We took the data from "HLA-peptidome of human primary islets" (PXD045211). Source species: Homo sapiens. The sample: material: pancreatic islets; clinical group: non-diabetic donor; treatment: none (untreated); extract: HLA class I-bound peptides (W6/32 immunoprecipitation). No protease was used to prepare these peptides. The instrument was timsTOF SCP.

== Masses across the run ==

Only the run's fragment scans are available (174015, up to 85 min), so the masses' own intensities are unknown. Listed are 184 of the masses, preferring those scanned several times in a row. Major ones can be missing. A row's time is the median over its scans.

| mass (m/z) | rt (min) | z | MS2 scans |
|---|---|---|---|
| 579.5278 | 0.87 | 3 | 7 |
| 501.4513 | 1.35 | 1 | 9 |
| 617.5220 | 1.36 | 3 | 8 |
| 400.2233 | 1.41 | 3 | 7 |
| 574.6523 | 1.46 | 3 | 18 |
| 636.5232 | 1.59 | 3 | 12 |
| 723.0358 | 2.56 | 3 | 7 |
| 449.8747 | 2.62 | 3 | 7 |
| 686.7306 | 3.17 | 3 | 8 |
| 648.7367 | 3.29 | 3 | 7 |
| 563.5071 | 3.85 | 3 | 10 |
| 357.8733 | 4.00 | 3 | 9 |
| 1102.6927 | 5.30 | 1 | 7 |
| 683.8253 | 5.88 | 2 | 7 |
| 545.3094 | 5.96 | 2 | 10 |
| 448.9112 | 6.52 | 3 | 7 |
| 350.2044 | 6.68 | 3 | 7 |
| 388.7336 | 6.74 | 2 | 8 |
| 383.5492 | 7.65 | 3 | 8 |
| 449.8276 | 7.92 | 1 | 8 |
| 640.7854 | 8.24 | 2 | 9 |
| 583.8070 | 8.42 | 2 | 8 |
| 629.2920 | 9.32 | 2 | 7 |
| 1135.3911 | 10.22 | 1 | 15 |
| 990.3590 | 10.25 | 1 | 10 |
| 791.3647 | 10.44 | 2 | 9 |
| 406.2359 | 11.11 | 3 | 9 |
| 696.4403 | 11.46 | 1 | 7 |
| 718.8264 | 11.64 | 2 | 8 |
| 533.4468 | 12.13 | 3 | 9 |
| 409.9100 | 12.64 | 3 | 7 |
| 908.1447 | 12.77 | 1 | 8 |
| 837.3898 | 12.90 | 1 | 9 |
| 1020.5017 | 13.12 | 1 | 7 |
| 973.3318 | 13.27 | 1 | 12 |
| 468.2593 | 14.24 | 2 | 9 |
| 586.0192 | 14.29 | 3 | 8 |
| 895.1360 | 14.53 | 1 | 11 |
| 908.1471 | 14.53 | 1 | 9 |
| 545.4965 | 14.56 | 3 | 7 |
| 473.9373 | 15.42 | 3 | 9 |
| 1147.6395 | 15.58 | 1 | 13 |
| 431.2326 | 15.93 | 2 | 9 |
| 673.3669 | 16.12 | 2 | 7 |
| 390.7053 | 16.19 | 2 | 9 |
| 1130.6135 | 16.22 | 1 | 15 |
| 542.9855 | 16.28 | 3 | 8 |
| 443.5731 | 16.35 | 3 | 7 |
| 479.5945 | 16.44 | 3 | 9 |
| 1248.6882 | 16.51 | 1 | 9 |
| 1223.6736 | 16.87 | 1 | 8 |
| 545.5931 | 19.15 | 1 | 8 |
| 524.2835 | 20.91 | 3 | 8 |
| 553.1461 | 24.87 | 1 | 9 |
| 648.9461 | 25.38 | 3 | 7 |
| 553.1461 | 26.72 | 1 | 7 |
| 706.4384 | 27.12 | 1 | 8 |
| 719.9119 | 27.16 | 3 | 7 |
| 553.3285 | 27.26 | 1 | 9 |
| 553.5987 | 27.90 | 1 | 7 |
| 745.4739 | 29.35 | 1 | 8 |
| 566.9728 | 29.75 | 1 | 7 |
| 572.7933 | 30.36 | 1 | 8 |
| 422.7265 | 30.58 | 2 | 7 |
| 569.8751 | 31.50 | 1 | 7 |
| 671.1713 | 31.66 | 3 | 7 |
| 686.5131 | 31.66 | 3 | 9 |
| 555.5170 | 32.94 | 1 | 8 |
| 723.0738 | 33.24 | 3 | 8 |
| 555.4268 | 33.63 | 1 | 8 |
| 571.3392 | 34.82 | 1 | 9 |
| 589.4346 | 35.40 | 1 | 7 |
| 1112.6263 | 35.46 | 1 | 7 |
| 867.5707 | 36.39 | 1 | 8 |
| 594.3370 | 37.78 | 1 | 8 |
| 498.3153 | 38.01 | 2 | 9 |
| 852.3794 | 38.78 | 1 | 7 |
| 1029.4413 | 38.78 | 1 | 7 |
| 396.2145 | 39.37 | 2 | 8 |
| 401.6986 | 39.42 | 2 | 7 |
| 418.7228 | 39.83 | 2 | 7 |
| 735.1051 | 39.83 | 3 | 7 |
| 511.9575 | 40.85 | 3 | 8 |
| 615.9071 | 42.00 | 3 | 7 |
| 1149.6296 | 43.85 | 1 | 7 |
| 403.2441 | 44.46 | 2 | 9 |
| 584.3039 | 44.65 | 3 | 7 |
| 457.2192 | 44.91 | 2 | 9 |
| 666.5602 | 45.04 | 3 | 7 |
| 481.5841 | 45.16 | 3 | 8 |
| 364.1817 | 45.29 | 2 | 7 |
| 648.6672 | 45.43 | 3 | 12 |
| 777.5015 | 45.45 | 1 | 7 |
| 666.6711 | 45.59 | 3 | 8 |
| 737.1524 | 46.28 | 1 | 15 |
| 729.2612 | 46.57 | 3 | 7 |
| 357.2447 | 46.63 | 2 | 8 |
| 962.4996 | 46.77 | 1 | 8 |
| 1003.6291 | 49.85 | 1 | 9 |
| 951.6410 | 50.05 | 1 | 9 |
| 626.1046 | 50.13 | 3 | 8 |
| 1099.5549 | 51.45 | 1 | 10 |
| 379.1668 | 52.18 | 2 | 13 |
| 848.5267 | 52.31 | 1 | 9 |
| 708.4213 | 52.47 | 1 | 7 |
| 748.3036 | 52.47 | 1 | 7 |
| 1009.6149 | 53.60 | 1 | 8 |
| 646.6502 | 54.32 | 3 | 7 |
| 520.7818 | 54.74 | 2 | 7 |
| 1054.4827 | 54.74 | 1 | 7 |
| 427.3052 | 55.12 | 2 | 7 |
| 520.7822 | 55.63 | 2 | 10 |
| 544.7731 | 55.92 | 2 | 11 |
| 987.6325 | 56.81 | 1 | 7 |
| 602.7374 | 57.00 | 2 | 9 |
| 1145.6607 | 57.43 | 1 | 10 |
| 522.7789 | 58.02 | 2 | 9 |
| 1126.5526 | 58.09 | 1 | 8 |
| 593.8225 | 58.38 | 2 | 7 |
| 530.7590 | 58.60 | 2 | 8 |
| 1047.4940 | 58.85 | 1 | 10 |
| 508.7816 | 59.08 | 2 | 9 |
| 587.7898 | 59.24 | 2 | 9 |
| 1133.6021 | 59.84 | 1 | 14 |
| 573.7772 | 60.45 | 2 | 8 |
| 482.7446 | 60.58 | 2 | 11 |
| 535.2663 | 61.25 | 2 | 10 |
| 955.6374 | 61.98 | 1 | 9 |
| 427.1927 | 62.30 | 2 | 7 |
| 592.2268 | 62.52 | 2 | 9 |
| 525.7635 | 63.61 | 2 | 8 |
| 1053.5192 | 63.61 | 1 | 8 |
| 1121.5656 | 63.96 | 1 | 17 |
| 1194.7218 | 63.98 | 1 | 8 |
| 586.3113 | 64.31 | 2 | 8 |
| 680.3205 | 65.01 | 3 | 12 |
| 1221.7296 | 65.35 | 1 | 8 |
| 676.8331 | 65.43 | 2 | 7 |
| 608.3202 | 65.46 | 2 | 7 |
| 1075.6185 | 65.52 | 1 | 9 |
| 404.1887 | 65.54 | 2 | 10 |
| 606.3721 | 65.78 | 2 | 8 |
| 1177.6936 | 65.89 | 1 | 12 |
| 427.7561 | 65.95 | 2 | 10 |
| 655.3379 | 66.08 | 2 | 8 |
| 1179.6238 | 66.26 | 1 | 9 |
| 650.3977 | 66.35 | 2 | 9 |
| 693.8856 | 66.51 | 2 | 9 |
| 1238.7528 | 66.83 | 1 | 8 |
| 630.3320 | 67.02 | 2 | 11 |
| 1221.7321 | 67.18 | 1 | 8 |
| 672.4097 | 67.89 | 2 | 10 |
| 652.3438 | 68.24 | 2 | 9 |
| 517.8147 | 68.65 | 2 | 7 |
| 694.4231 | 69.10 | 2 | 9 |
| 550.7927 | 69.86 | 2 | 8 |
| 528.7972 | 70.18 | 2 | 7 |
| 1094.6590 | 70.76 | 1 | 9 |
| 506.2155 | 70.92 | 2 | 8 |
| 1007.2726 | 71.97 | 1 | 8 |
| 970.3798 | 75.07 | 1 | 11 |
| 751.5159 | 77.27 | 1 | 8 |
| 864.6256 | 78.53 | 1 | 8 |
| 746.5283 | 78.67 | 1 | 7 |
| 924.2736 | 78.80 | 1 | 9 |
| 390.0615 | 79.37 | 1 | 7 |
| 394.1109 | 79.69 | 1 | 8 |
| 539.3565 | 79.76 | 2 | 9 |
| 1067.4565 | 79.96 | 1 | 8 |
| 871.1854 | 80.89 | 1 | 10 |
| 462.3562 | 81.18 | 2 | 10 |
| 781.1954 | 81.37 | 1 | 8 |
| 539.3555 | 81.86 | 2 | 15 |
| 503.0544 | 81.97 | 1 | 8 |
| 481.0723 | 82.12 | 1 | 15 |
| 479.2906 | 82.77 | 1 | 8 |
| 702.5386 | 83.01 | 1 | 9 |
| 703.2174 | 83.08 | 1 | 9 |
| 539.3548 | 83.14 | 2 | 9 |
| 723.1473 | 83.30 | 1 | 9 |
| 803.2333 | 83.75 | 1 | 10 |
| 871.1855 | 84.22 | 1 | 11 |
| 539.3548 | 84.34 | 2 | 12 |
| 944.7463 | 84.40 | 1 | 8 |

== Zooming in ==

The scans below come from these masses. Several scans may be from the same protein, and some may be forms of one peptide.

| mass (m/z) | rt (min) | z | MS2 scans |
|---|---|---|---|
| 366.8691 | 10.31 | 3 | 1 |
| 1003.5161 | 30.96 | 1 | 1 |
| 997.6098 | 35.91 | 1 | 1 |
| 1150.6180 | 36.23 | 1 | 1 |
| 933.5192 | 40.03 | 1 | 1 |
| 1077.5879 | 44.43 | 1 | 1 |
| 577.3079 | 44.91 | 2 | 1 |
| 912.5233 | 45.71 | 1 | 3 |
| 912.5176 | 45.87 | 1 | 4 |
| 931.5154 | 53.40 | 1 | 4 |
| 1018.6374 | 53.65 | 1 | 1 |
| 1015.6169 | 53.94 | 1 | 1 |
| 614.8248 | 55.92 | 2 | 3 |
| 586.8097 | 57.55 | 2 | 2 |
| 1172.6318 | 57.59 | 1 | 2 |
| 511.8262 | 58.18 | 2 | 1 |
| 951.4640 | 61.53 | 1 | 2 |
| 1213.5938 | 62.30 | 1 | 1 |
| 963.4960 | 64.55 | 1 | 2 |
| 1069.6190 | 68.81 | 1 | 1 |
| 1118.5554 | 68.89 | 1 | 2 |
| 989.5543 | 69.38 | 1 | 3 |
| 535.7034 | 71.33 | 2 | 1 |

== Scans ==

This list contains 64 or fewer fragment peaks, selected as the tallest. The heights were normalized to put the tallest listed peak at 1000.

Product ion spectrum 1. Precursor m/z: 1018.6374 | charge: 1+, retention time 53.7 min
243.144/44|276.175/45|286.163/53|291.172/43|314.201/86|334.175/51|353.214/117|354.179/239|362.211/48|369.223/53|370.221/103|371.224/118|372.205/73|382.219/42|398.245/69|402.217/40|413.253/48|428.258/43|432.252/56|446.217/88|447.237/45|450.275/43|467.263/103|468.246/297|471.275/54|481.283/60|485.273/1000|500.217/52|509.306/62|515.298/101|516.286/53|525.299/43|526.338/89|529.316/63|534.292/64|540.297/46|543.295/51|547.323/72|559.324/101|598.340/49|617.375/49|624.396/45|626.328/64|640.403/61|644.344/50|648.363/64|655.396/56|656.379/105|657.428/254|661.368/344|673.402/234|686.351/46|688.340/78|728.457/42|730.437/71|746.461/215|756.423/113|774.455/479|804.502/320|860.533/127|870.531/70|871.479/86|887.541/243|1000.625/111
Annotation: {"b3": 362.211, "internal GNLL": 398.245, "internal KGNL": 413.253, "internal FKGN": 447.237, "b5": 547.323, "y6-NH3": 640.403, "b6-NH3": 644.344, "y6": 657.428, "b6": 661.368, "a7": 746.461, "b7-H2O": 756.423, "b7": 774.455, "y7": 804.502, "b8-NH3": 870.531, "b8": 887.541, "prec-H2O": 1000.625}
Possible peptides:
  TIFKGNLLI | confident
From: Insulin-like growth factor 1 receptor (IGF1R, P08069)

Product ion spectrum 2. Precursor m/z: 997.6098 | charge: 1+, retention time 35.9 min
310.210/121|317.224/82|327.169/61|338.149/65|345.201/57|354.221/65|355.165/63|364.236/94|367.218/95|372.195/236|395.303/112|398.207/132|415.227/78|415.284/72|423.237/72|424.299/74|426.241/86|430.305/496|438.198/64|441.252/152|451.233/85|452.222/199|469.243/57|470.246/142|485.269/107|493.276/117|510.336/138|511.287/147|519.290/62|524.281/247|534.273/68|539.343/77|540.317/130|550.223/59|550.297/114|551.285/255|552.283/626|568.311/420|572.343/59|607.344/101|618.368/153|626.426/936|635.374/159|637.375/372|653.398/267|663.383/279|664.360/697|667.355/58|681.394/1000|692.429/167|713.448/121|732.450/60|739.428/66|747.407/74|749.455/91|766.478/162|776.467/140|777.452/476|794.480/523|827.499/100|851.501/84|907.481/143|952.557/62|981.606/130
Annotation: {"internal PVL": 310.210, "y3": 317.224, "b4": 372.195, "internal NSPV": 398.207, "y4": 430.305, "a5": 441.252, "b5-H2O": 451.233, "b5-NH3": 452.222, "b5": 469.243, "a6": 540.317, "b6-H2O": 550.297, "b6-NH3": 551.285, "b6": 568.311, "y6": 626.426, "a7": 653.398, "b7-H2O": 663.383, "b7-NH3": 664.360, "b7": 681.394, "y7": 713.448, "a8": 766.478, "b8-H2O": 776.467, "b8-NH3": 777.452, "b8": 794.480, "y8": 827.499, "b9": 851.501}
Possible peptides:
  GLNSPVLIGK | confident
From: Beta-alanine-activating enzyme (AASDH, Q4L235)

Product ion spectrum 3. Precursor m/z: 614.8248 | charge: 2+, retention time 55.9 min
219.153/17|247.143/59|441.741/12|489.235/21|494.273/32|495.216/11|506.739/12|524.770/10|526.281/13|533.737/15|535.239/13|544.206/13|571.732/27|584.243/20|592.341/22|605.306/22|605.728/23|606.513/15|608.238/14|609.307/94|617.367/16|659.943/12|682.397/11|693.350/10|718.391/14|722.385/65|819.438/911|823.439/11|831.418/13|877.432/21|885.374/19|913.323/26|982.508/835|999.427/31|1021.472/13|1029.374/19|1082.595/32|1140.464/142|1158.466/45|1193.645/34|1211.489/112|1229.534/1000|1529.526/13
Annotation: {"a2": 219.153, "b2": 247.143, "internal YPLD": 489.235, "y4": 494.273, "y5": 609.307, "y6": 722.385, "y7": 819.438, "y8": 982.508}
Possible peptides:
  FVYPLDFART | fairly confident
From: ADP/ATP translocase 2 (SLC25A5, P05141) (or a close relative)

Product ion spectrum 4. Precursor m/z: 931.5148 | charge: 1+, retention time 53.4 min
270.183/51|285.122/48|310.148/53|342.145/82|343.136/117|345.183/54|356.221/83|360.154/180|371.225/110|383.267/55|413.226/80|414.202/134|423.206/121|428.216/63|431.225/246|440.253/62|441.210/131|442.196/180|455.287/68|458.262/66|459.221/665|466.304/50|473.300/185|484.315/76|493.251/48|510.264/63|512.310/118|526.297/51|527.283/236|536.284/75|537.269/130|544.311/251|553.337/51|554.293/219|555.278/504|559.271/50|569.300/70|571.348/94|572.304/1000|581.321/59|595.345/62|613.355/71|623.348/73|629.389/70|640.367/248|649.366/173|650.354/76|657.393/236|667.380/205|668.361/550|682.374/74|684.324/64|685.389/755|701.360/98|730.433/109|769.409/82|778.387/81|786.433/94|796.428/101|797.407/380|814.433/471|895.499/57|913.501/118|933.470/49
Annotation: {"internal GVL": 270.183, "b4-H2O": 342.145, "internal STGV": 345.183, "internal LLE": 356.221, "b4": 360.154, "internal TGVL": 371.225, "internal GVLL": 383.267, "a5": 431.225, "b5-H2O": 441.210, "b5-NH3": 442.196, "y4-H2O": 455.287, "b5": 459.221, "y4": 473.300, "a6": 544.311, "b6-H2O": 554.293, "b6-NH3": 555.278, "b6": 572.304, "y6": 629.389, "a7": 657.393, "b7-H2O": 667.380, "b7-NH3": 668.361, "b7": 685.389, "y7": 730.433, "a8": 786.433, "b8-H2O": 796.428, "b8-NH3": 797.407, "b8": 814.433, "prec-H2O": 913.501}
Possible peptides:
  NSTGVLLEV | confident
From: Bromodomain-containing protein 8 (BRD8, Q9H0E9)

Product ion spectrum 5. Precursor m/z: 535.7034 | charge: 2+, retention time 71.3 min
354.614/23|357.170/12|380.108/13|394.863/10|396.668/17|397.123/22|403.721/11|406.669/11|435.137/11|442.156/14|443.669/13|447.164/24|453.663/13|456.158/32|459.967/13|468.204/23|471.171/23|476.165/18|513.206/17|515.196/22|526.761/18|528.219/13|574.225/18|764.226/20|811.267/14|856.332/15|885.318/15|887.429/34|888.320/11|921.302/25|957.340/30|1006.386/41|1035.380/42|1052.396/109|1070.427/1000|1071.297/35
Annotation: no assignments
Possible peptides: no reliable match

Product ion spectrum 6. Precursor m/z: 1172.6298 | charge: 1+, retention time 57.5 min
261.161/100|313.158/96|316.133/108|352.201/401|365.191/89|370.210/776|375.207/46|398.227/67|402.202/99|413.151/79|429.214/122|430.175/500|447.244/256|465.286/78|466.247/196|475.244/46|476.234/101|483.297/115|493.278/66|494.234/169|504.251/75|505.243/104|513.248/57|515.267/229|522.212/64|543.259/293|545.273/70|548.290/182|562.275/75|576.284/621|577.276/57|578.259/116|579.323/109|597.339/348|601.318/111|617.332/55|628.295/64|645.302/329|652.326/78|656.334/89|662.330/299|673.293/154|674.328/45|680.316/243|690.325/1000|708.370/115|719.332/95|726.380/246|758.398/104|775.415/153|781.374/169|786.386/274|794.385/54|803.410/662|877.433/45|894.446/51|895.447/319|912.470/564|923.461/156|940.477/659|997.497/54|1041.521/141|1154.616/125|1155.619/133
Annotation: {"b2": 261.161, "internal WE": 316.133, "y3-H2O": 352.201, "internal NIH": 365.191, "y3": 370.210, "internal IWE": 429.214, "internal WEN": 430.175, "b3": 447.244, "y4-H2O": 465.286, "internal NIHT": 466.247, "y4": 483.297, "internal ENIH": 494.234, "internal IWEN": 543.259, "a4": 548.290, "b4": 576.284, "y5-H2O": 579.323, "y5": 597.339, "a5": 662.330, "b5-NH3": 673.293, "b5": 690.325, "y6-H2O": 708.370, "y6": 726.380, "a6": 775.415, "b6-NH3": 786.386, "b6": 803.410, "y7-H2O": 894.446, "y7-NH3": 895.447, "y7": 912.470, "b7-NH3": 923.461, "b7": 940.477, "b8": 1041.521, "prec-H2O": 1154.616, "prec-H2O isotope": 1155.619}
Possible peptides:
  FIWENIHTL | confident
From: Dystonin (DST, Q03001)

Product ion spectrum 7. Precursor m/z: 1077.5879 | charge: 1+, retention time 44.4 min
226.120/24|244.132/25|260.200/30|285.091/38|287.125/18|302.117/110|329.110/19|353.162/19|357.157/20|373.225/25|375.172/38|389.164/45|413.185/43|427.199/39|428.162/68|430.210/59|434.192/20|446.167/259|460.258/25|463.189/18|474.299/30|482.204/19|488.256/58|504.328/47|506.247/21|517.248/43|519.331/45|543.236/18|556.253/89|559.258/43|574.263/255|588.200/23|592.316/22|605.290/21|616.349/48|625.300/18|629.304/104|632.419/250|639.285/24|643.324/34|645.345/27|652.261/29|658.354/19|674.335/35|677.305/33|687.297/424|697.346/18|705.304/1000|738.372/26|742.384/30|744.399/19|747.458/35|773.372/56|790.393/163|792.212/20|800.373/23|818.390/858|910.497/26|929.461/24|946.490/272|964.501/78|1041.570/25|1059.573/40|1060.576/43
Annotation: {"internal DK": 244.132, "y2": 260.200, "internal WD": 302.117, "internal KML": 373.225, "internal DKM": 375.172, "b4-H2O": 428.162, "internal WDK": 430.210, "b4": 446.167, "internal DKML": 488.256, "y4": 504.328, "internal SWDK": 517.248, "b5-H2O": 556.253, "b5": 574.263, "y5": 632.419, "a6": 677.305, "b6-H2O": 687.297, "b6": 705.304, "y6": 747.458, "a7": 790.393, "b7-H2O": 800.373, "b7": 818.390, "b8-NH3": 929.461, "b8": 946.490, "prec-H2O": 1059.573, "prec-NH3": 1060.576}
Possible peptides:
  GSWDKMLKI | confident
From: Ribosome biogenesis protein WDR12 (WDR12, Q9GZL7)

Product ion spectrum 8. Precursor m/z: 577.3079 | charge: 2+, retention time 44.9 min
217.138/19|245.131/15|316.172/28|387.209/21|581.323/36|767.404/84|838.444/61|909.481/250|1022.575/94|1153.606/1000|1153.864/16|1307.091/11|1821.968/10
Annotation: {"a2": 217.138, "b2": 245.131, "b3": 316.172, "b4": 387.209, "y4": 581.323, "y5": 767.404, "y6": 838.444, "y7": 909.481, "y8": 1022.575, "prec": 1153.606}
Possible peptides:
  MLAAWFRMK | confident
From: Lysosomal Pro-X carboxypeptidase (PRCP, P42785)

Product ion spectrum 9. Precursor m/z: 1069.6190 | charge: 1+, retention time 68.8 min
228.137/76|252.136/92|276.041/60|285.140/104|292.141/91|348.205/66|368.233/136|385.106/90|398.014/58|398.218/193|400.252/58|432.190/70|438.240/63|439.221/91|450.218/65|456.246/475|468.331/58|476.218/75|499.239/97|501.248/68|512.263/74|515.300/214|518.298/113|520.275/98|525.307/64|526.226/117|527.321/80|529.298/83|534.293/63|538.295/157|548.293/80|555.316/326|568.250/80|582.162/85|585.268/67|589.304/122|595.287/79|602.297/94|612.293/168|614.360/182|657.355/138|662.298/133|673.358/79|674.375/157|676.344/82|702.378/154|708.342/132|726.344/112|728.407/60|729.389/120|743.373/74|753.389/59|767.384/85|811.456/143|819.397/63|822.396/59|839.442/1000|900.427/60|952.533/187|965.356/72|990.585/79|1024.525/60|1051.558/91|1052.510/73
Annotation: {"b2": 228.137, "internal FH": 285.140, "y3": 368.233, "internal FHI": 398.218, "b4-H2O": 438.240, "b4-NH3": 439.221, "b4": 456.246, "internal DVFH": 499.239, "y4": 515.300, "a5": 527.321, "b5-NH3": 538.295, "b5": 555.316, "y5": 614.360, "b6": 702.378, "y6": 729.389, "a7": 811.456, "b7-NH3": 822.396, "b7": 839.442, "b8": 952.533, "prec-H2O": 1051.558}
Possible peptides:
  NIIDVFHIV | confident
From: Receptor-type tyrosine-protein phosphatase T (PTPRT, O14522)

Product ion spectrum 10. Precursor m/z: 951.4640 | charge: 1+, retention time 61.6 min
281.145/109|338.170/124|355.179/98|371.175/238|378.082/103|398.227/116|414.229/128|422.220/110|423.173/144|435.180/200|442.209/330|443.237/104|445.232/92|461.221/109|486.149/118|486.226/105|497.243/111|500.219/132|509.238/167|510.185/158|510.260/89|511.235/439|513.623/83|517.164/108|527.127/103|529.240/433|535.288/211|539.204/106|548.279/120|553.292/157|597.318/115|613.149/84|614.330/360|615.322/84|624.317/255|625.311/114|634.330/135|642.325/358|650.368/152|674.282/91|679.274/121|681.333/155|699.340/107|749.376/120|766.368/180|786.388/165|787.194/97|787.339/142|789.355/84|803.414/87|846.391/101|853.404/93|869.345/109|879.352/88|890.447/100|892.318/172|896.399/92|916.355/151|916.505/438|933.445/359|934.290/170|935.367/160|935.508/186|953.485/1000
Annotation: {"internal PWA": 355.179, "b3": 371.175, "b4": 442.209, "y5": 510.260, "b5-H2O": 511.235, "b5": 529.240, "a6": 614.330, "b6-H2O": 624.317, "b6-H2O isotope": 625.311, "b6": 642.325, "b7-H2O": 681.333, "b7": 699.340, "y7-H2O": 749.376, "b8": 786.388, "y8-H2O": 846.391, "prec-H2O": 933.445}
Possible peptides:
  SPWASLGSF | confident
From: Beta-1,3-N-acetylglucosaminyltransferase radical fringe (RFNG, Q9Y644)

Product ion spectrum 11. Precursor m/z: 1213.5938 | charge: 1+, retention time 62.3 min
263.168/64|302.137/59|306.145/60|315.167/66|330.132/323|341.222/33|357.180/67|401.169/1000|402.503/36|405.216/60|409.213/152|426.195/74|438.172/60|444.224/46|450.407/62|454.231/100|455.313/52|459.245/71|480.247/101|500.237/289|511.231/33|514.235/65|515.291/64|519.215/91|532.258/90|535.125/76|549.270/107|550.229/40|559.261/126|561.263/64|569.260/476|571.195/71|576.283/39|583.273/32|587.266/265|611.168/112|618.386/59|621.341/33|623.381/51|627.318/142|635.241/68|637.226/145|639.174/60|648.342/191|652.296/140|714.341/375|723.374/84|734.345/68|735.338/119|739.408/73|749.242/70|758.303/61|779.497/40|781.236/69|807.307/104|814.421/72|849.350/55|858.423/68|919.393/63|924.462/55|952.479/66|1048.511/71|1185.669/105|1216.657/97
Annotation: {"a3": 302.137, "internal SFA": 306.145, "internal AKD": 315.167, "b3": 330.132, "internal DAAV": 357.180, "b4": 401.169, "internal AVSF": 405.216, "y3": 409.213, "y4": 480.247, "b5": 500.237, "b6-H2O": 569.260, "b6": 587.266, "y5": 627.318, "y6": 714.341, "b7": 734.345, "b10": 1048.511}
Possible peptides:
  (ac)-TDAAVSFAKDF | confident
From: ADP/ATP translocase 2 (SLC25A5, P05141)

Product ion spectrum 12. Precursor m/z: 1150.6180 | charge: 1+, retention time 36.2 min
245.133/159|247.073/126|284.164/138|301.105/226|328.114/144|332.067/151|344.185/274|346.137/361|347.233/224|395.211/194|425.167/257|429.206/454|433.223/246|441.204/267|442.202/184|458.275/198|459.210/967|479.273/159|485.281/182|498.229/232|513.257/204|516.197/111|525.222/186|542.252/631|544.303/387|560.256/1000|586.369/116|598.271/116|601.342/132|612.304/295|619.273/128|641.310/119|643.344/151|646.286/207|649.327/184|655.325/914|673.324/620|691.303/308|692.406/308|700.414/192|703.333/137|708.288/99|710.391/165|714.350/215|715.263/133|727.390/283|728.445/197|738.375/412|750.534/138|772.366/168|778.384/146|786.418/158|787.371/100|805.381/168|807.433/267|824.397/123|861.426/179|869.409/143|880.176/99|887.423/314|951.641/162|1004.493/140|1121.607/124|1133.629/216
Annotation: {"b3": 344.185, "y3": 347.233, "b4": 459.210, "b5-H2O": 542.252, "b5": 560.256, "b6-H2O": 655.325, "b6": 673.324, "y6": 692.406, "y7": 807.433, "b8-H2O": 887.423, "b9": 1004.493}
Possible peptides:
  TIEDTLMTVK | confident
From: Arfaptin-1 (ARFIP1, P53367)

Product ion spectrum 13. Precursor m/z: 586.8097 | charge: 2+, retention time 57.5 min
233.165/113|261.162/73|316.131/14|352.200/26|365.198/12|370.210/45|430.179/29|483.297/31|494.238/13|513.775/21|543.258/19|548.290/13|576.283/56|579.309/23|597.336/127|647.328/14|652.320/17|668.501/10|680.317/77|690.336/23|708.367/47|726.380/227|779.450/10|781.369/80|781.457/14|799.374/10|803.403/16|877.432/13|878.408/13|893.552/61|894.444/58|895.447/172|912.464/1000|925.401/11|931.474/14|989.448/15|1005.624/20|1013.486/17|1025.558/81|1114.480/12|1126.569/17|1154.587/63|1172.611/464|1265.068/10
The same neutral mass as scan 6, at another charge and at about the same time. The peaks in common include that scan's b4, b5, b6, y3, y4, y5, y6 and y7.
Annotation: {"a2": 233.165, "b2": 261.162, "internal WE": 316.131, "y3-H2O": 352.200, "internal NIH": 365.198, "y3": 370.210, "internal WEN": 430.179, "y4": 483.297, "internal ENIH": 494.238, "internal IWEN": 543.258, "a4": 548.290, "b4": 576.283, "y5": 597.336, "b5": 690.336, "y6-H2O": 708.367, "y6": 726.380, "b6": 803.403, "y7-H2O": 894.444, "y7-NH3": 895.447, "y7": 912.464, "y8": 1025.558, "prec": 1172.611}
Possible peptides:
  FIWENIHTL | confident
From: Dystonin (DST, Q03001)

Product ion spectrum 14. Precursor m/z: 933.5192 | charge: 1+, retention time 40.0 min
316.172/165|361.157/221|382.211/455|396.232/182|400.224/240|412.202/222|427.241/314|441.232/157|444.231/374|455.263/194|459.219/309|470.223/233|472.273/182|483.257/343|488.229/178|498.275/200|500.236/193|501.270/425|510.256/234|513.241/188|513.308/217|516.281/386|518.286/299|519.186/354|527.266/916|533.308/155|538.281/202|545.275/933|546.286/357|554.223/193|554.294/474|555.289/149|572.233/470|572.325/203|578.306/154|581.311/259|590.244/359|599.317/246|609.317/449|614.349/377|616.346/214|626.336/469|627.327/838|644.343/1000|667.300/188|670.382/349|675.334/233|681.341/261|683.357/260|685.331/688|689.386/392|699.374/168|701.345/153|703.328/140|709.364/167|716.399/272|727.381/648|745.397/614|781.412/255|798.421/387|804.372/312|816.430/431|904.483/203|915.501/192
Annotation: {"b3": 316.172, "internal AQTV": 400.224, "b4": 444.231, "y5-H2O": 472.273, "b5-H2O": 527.266, "b5": 545.275, "b5 isotope": 546.286, "a6": 616.346, "b6-H2O": 626.336, "b6-NH3": 627.327, "b6": 644.343, "y7": 689.386, "b7-H2O": 727.381, "b7": 745.397, "b8-H2O": 798.421, "b8": 816.430, "prec-H2O": 915.501}
Possible peptides:
  MIAQTVTAV | confident
From: ADP/ATP translocase 2 (SLC25A5, P05141) (or a close relative)

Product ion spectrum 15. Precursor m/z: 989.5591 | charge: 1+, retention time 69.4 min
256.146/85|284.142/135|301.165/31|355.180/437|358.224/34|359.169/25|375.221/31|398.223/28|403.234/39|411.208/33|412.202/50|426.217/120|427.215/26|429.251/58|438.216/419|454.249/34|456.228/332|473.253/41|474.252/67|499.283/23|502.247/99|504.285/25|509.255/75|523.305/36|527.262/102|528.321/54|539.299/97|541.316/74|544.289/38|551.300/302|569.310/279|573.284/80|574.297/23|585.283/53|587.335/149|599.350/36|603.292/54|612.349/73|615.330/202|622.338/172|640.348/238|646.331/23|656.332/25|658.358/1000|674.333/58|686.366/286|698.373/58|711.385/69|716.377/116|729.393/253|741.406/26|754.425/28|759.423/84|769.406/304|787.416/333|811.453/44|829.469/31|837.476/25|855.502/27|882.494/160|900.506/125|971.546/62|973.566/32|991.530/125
Annotation: {"internal PW-CO": 256.146, "internal PW": 284.142, "internal APW": 355.180, "internal WAT": 359.169, "y4": 375.221, "internal APWA": 426.217, "internal APWA isotope": 427.215, "b4": 429.251, "internal PWAT": 456.228, "internal PWATI": 569.310, "a5": 587.335, "b5": 615.330, "y6-H2O": 640.348, "y6": 658.358, "b6": 686.366, "y7-H2O": 711.385, "y7": 729.393, "a7": 759.423, "b7-H2O": 769.406, "b7": 787.416, "b8-H2O": 882.494, "b8": 900.506, "prec-H2O": 971.546}
Possible peptides:
  FLAPWATIA | confident
From: Lysosomal Pro-X carboxypeptidase (PRCP, P42785)

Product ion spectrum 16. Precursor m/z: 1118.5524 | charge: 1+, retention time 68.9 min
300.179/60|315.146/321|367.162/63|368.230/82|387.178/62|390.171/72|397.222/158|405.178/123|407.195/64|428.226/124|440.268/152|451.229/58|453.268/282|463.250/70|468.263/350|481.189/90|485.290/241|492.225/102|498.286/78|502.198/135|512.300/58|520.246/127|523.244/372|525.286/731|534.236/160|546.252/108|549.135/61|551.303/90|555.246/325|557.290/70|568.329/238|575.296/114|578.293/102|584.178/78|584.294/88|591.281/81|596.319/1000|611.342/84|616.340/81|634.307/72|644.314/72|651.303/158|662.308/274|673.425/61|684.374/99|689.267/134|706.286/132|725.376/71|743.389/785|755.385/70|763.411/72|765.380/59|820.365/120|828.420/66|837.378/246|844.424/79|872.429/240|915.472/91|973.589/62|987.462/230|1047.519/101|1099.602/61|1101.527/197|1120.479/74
Annotation: {"internal PIW": 397.222, "internal QFE": 405.178, "internal IWQ": 428.226, "a4": 440.268, "b4": 468.263, "y4": 523.244, "internal PIWQ": 525.286, "a5": 568.329, "internal IWQF": 575.296, "b5": 596.319, "y5": 651.303, "b6-H2O": 725.376, "b6": 743.389, "y6-NH3": 820.365, "y6": 837.378, "b7": 872.429, "b8": 987.462, "y8": 1047.519, "prec-NH3": 1101.527}
Possible peptides:
  APIWQFEDL | confident
From: Lysosomal Pro-X carboxypeptidase (PRCP, P42785)

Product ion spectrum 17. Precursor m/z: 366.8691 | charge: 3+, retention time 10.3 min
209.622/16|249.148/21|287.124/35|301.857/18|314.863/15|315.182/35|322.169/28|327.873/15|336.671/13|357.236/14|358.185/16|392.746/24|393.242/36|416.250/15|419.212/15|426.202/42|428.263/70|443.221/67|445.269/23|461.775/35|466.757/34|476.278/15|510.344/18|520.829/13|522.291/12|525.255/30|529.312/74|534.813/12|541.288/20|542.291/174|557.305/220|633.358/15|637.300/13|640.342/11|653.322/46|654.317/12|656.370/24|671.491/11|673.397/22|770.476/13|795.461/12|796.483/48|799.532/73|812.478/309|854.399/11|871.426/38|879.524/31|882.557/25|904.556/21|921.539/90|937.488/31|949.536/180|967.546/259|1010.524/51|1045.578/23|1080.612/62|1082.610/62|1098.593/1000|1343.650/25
Annotation: {"y2": 287.124, "b3": 315.182, "internal VRH": 393.242, "y3-NH3": 426.202, "b4": 428.263, "y3": 443.221, "b8-NH3++": 466.757, "y4-NH3": 525.255, "a5": 529.312, "y4": 542.291, "b5": 557.305, "y5-H2O": 653.322, "y5-NH3": 654.317, "b6": 656.370, "b7-NH3": 795.461, "b7": 812.478, "a8": 921.539, "b8": 949.536, "y8-NH3": 1010.524, "prec": 1098.593}
Possible peptides:
  ARSLEVRHM | confident
From: Lysosomal Pro-X carboxypeptidase (PRCP, P42785)

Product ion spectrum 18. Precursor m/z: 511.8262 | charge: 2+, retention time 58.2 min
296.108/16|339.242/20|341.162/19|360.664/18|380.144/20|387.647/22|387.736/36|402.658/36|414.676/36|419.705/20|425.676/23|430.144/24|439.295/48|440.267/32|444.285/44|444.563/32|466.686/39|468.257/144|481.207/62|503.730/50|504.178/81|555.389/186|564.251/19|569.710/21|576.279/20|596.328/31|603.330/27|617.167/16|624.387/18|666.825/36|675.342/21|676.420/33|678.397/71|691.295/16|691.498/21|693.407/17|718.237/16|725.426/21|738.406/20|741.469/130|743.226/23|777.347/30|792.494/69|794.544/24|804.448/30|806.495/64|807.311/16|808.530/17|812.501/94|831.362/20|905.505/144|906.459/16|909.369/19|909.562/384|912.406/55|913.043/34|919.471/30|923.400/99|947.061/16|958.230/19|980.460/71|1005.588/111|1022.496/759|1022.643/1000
Annotation: {"internal PIK": 339.242, "a4": 440.267, "b8-H2O++": 444.285, "b4": 468.257, "y5": 555.389, "b6": 678.397, "internal PAWPIK": 693.407, "y6": 741.469, "b7": 806.495, "y7": 812.501, "y8": 909.562, "prec": 1022.643}
Possible peptides:
  LPAWPIKVV | confident
From: Lysosomal Pro-X carboxypeptidase (PRCP, P42785)

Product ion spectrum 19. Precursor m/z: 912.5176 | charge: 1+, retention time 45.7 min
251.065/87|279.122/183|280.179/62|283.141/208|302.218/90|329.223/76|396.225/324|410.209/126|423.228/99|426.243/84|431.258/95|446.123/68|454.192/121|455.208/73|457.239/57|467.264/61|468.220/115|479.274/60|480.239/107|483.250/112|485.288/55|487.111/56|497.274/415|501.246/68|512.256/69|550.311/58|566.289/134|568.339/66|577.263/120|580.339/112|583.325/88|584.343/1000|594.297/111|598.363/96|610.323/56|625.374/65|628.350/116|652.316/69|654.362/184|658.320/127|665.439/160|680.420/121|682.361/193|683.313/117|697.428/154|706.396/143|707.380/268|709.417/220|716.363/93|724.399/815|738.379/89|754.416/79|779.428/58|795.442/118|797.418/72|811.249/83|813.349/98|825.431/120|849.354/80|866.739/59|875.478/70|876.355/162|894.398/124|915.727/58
Annotation: {"internal PAN": 283.141, "internal LPAN": 396.225, "b4": 426.243, "internal PANIA": 467.264, "b5": 497.274, "y6": 584.343, "b6-NH3": 594.297, "y7": 697.428, "b7-H2O": 706.396, "b7-NH3": 707.380, "b7": 724.399, "b8": 795.442}
Possible peptides:
  SQLPANIAV | confident
From: DNA excision repair protein ERCC-6-like 2 (ERCC6L2, Q5T890)

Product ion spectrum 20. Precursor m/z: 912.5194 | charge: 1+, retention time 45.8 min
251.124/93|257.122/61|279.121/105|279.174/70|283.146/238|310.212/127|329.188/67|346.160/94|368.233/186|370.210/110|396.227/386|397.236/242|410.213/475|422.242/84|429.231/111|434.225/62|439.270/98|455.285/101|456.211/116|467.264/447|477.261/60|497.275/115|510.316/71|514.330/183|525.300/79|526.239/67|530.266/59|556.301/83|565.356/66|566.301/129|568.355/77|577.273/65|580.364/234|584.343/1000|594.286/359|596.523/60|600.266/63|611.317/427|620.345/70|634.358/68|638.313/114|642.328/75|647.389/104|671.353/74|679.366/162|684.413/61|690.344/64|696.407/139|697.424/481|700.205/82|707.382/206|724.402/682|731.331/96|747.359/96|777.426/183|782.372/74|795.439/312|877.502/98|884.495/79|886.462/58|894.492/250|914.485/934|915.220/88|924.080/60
Same precursor as scan 19 and at about the same time. Shared peaks include that scan's b5, b7, b8, y6 and y7.
Annotation: {"internal PAN": 283.146, "internal ANIA": 370.210, "internal LPAN": 396.227, "internal PANIA": 467.264, "b5": 497.275, "y6": 584.343, "b6-NH3": 594.286, "b6": 611.317, "a7": 696.407, "y7": 697.424, "b7-NH3": 707.382, "b7": 724.402, "b8-H2O": 777.426, "b8": 795.439}
Possible peptides:
  SQLPANIAV | confident
From: DNA excision repair protein ERCC-6-like 2 (ERCC6L2, Q5T890)

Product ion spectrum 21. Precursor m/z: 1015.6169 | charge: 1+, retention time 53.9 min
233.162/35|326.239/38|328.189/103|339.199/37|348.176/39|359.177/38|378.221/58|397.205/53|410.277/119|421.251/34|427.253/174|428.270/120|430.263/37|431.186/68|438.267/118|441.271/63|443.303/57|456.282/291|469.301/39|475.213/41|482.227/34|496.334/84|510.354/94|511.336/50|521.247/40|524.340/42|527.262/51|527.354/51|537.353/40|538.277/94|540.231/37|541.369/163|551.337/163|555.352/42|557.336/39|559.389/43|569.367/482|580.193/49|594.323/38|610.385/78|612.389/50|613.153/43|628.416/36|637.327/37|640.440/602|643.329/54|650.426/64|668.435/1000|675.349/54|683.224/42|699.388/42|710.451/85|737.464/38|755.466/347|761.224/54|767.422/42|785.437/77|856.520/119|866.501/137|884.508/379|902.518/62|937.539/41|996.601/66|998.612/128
Annotation: {"internal IVD": 328.189, "y3": 348.176, "internal VDLV": 427.253, "b4-H2O": 438.267, "internal IVDL": 441.271, "b4": 456.282, "a5": 541.369, "b5": 569.367, "a6": 640.440, "b6-H2O": 650.426, "b6": 668.435, "y6": 675.349, "b7": 755.466, "a8": 856.520, "b8-H2O": 866.501, "b8": 884.508}
Possible peptides:
  KIVDLVSEL | confident
From: Kallistatin (SERPINA4, P29622)

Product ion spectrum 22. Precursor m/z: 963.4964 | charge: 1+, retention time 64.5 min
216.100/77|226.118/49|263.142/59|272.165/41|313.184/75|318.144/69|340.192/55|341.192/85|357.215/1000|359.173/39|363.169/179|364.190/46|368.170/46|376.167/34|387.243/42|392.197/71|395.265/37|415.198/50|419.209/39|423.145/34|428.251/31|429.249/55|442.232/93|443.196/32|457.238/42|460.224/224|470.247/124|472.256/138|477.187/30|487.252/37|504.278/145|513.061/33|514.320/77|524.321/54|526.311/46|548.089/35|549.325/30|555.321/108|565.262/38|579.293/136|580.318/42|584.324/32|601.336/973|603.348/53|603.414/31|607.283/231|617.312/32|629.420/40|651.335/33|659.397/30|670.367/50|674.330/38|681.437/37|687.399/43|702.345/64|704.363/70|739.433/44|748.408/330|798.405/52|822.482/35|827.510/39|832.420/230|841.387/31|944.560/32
Annotation: {"b2": 216.100, "internal PQ": 226.118, "y3": 357.215, "b3": 363.169, "internal FPF": 392.197, "b4-NH3": 443.196, "b4": 460.224, "internal PFPQ": 470.247, "y4-NH3": 487.252, "y4": 504.278, "a5": 579.293, "y5-NH3": 584.324, "y5": 601.336, "b5": 607.283, "b6": 704.363, "y6": 748.408, "b7": 832.420}
Possible peptides:
  SQFPFPQI | confident
From: Dystonin (DST, Q03001)

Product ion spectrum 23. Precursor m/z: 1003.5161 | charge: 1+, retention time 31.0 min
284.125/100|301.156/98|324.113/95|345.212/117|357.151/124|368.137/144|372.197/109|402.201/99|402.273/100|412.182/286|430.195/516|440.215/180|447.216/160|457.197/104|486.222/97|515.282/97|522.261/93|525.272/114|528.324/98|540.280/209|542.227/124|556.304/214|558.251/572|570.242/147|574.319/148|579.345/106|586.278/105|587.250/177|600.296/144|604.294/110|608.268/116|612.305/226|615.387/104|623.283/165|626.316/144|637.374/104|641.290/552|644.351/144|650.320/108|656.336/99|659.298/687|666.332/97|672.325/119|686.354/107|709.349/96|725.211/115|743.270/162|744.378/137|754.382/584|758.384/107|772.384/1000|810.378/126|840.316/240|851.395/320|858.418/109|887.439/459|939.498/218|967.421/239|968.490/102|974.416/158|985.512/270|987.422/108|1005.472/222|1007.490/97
Annotation: {"y3": 345.212, "a4": 402.201, "b4-H2O": 412.182, "b4": 430.195, "internal QAEQ": 457.197, "y5-H2O": 556.304, "b5": 558.251, "y5": 574.319, "b6-H2O": 641.290, "b6": 659.298, "a7": 744.378, "b7": 772.384}
Possible peptides:
  TQAEQTLNV | fairly confident
From: Dystonin (DST, Q03001)

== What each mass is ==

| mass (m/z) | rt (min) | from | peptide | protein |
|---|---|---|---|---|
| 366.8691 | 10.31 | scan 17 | ARSLEVRHM | PRCP |
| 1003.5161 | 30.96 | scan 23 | TQAEQTLNV | DST |
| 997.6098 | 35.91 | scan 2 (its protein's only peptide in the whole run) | GLNSPVLIGK | AASDH (rests on one peptide) |
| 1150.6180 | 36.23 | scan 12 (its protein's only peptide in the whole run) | TIEDTLMTVK | ARFIP1 (rests on one peptide) |
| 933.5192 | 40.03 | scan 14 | MIAQTVTAV | SLC25A5 (or a close relative) |
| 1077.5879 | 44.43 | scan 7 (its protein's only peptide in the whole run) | GSWDKMLKI | WDR12 (rests on one peptide) |
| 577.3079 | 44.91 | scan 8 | MLAAWFRMK | PRCP |
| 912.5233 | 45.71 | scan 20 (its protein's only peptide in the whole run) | SQLPANIAV | ERCC6L2 (rests on one peptide) |
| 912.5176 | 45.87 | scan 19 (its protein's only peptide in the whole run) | SQLPANIAV | ERCC6L2 (rests on one peptide) |
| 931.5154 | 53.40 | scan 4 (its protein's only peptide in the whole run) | NSTGVLLEV | BRD8 (rests on one peptide) |
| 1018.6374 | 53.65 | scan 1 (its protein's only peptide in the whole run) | TIFKGNLLI | IGF1R (rests on one peptide) |
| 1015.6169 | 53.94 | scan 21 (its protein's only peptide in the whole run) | KIVDLVSEL | SERPINA4 (rests on one peptide) |
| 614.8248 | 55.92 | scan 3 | FVYPLDFART | SLC25A5 (or a close relative) |
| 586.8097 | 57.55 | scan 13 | FIWENIHTL | DST |
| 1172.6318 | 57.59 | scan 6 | FIWENIHTL | DST |
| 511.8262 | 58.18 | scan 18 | LPAWPIKVV | PRCP |
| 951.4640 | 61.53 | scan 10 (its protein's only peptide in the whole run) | SPWASLGSF | RFNG (rests on one peptide) |
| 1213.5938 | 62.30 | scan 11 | (ac)-TDAAVSFAKDF | SLC25A5 |
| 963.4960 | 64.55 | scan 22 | SQFPFPQI | DST |
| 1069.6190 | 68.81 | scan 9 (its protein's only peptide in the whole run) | NIIDVFHIV | PTPRT (rests on one peptide) |
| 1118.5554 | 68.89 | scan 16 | APIWQFEDL | PRCP |
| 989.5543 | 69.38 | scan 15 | FLAPWATIA | PRCP |
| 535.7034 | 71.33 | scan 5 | no label | - |

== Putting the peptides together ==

- Scans 3, 11 and 14: 3 peptides of ADP/ATP translocase 2 (SLC25A5, P05141). These scans cover residues 2-12, 130-139 and 215-223 of its 298 residues. 2 of the peptides could also come from a close relative.
- Scans 6, 13, 22 and 23: 3 peptides of Dystonin (DST, Q03001). These scans cover residues 2879-2886, 6137-6145 and 6612-6620 of its 7570 residues.
- Scans 8, 15, 16, 17 and 18: 5 peptides of Lysosomal Pro-X carboxypeptidase (PRCP, P42785). These scans cover residues 13-21, 183-191, 204-212, 301-309 and 473-481 of its 496 residues.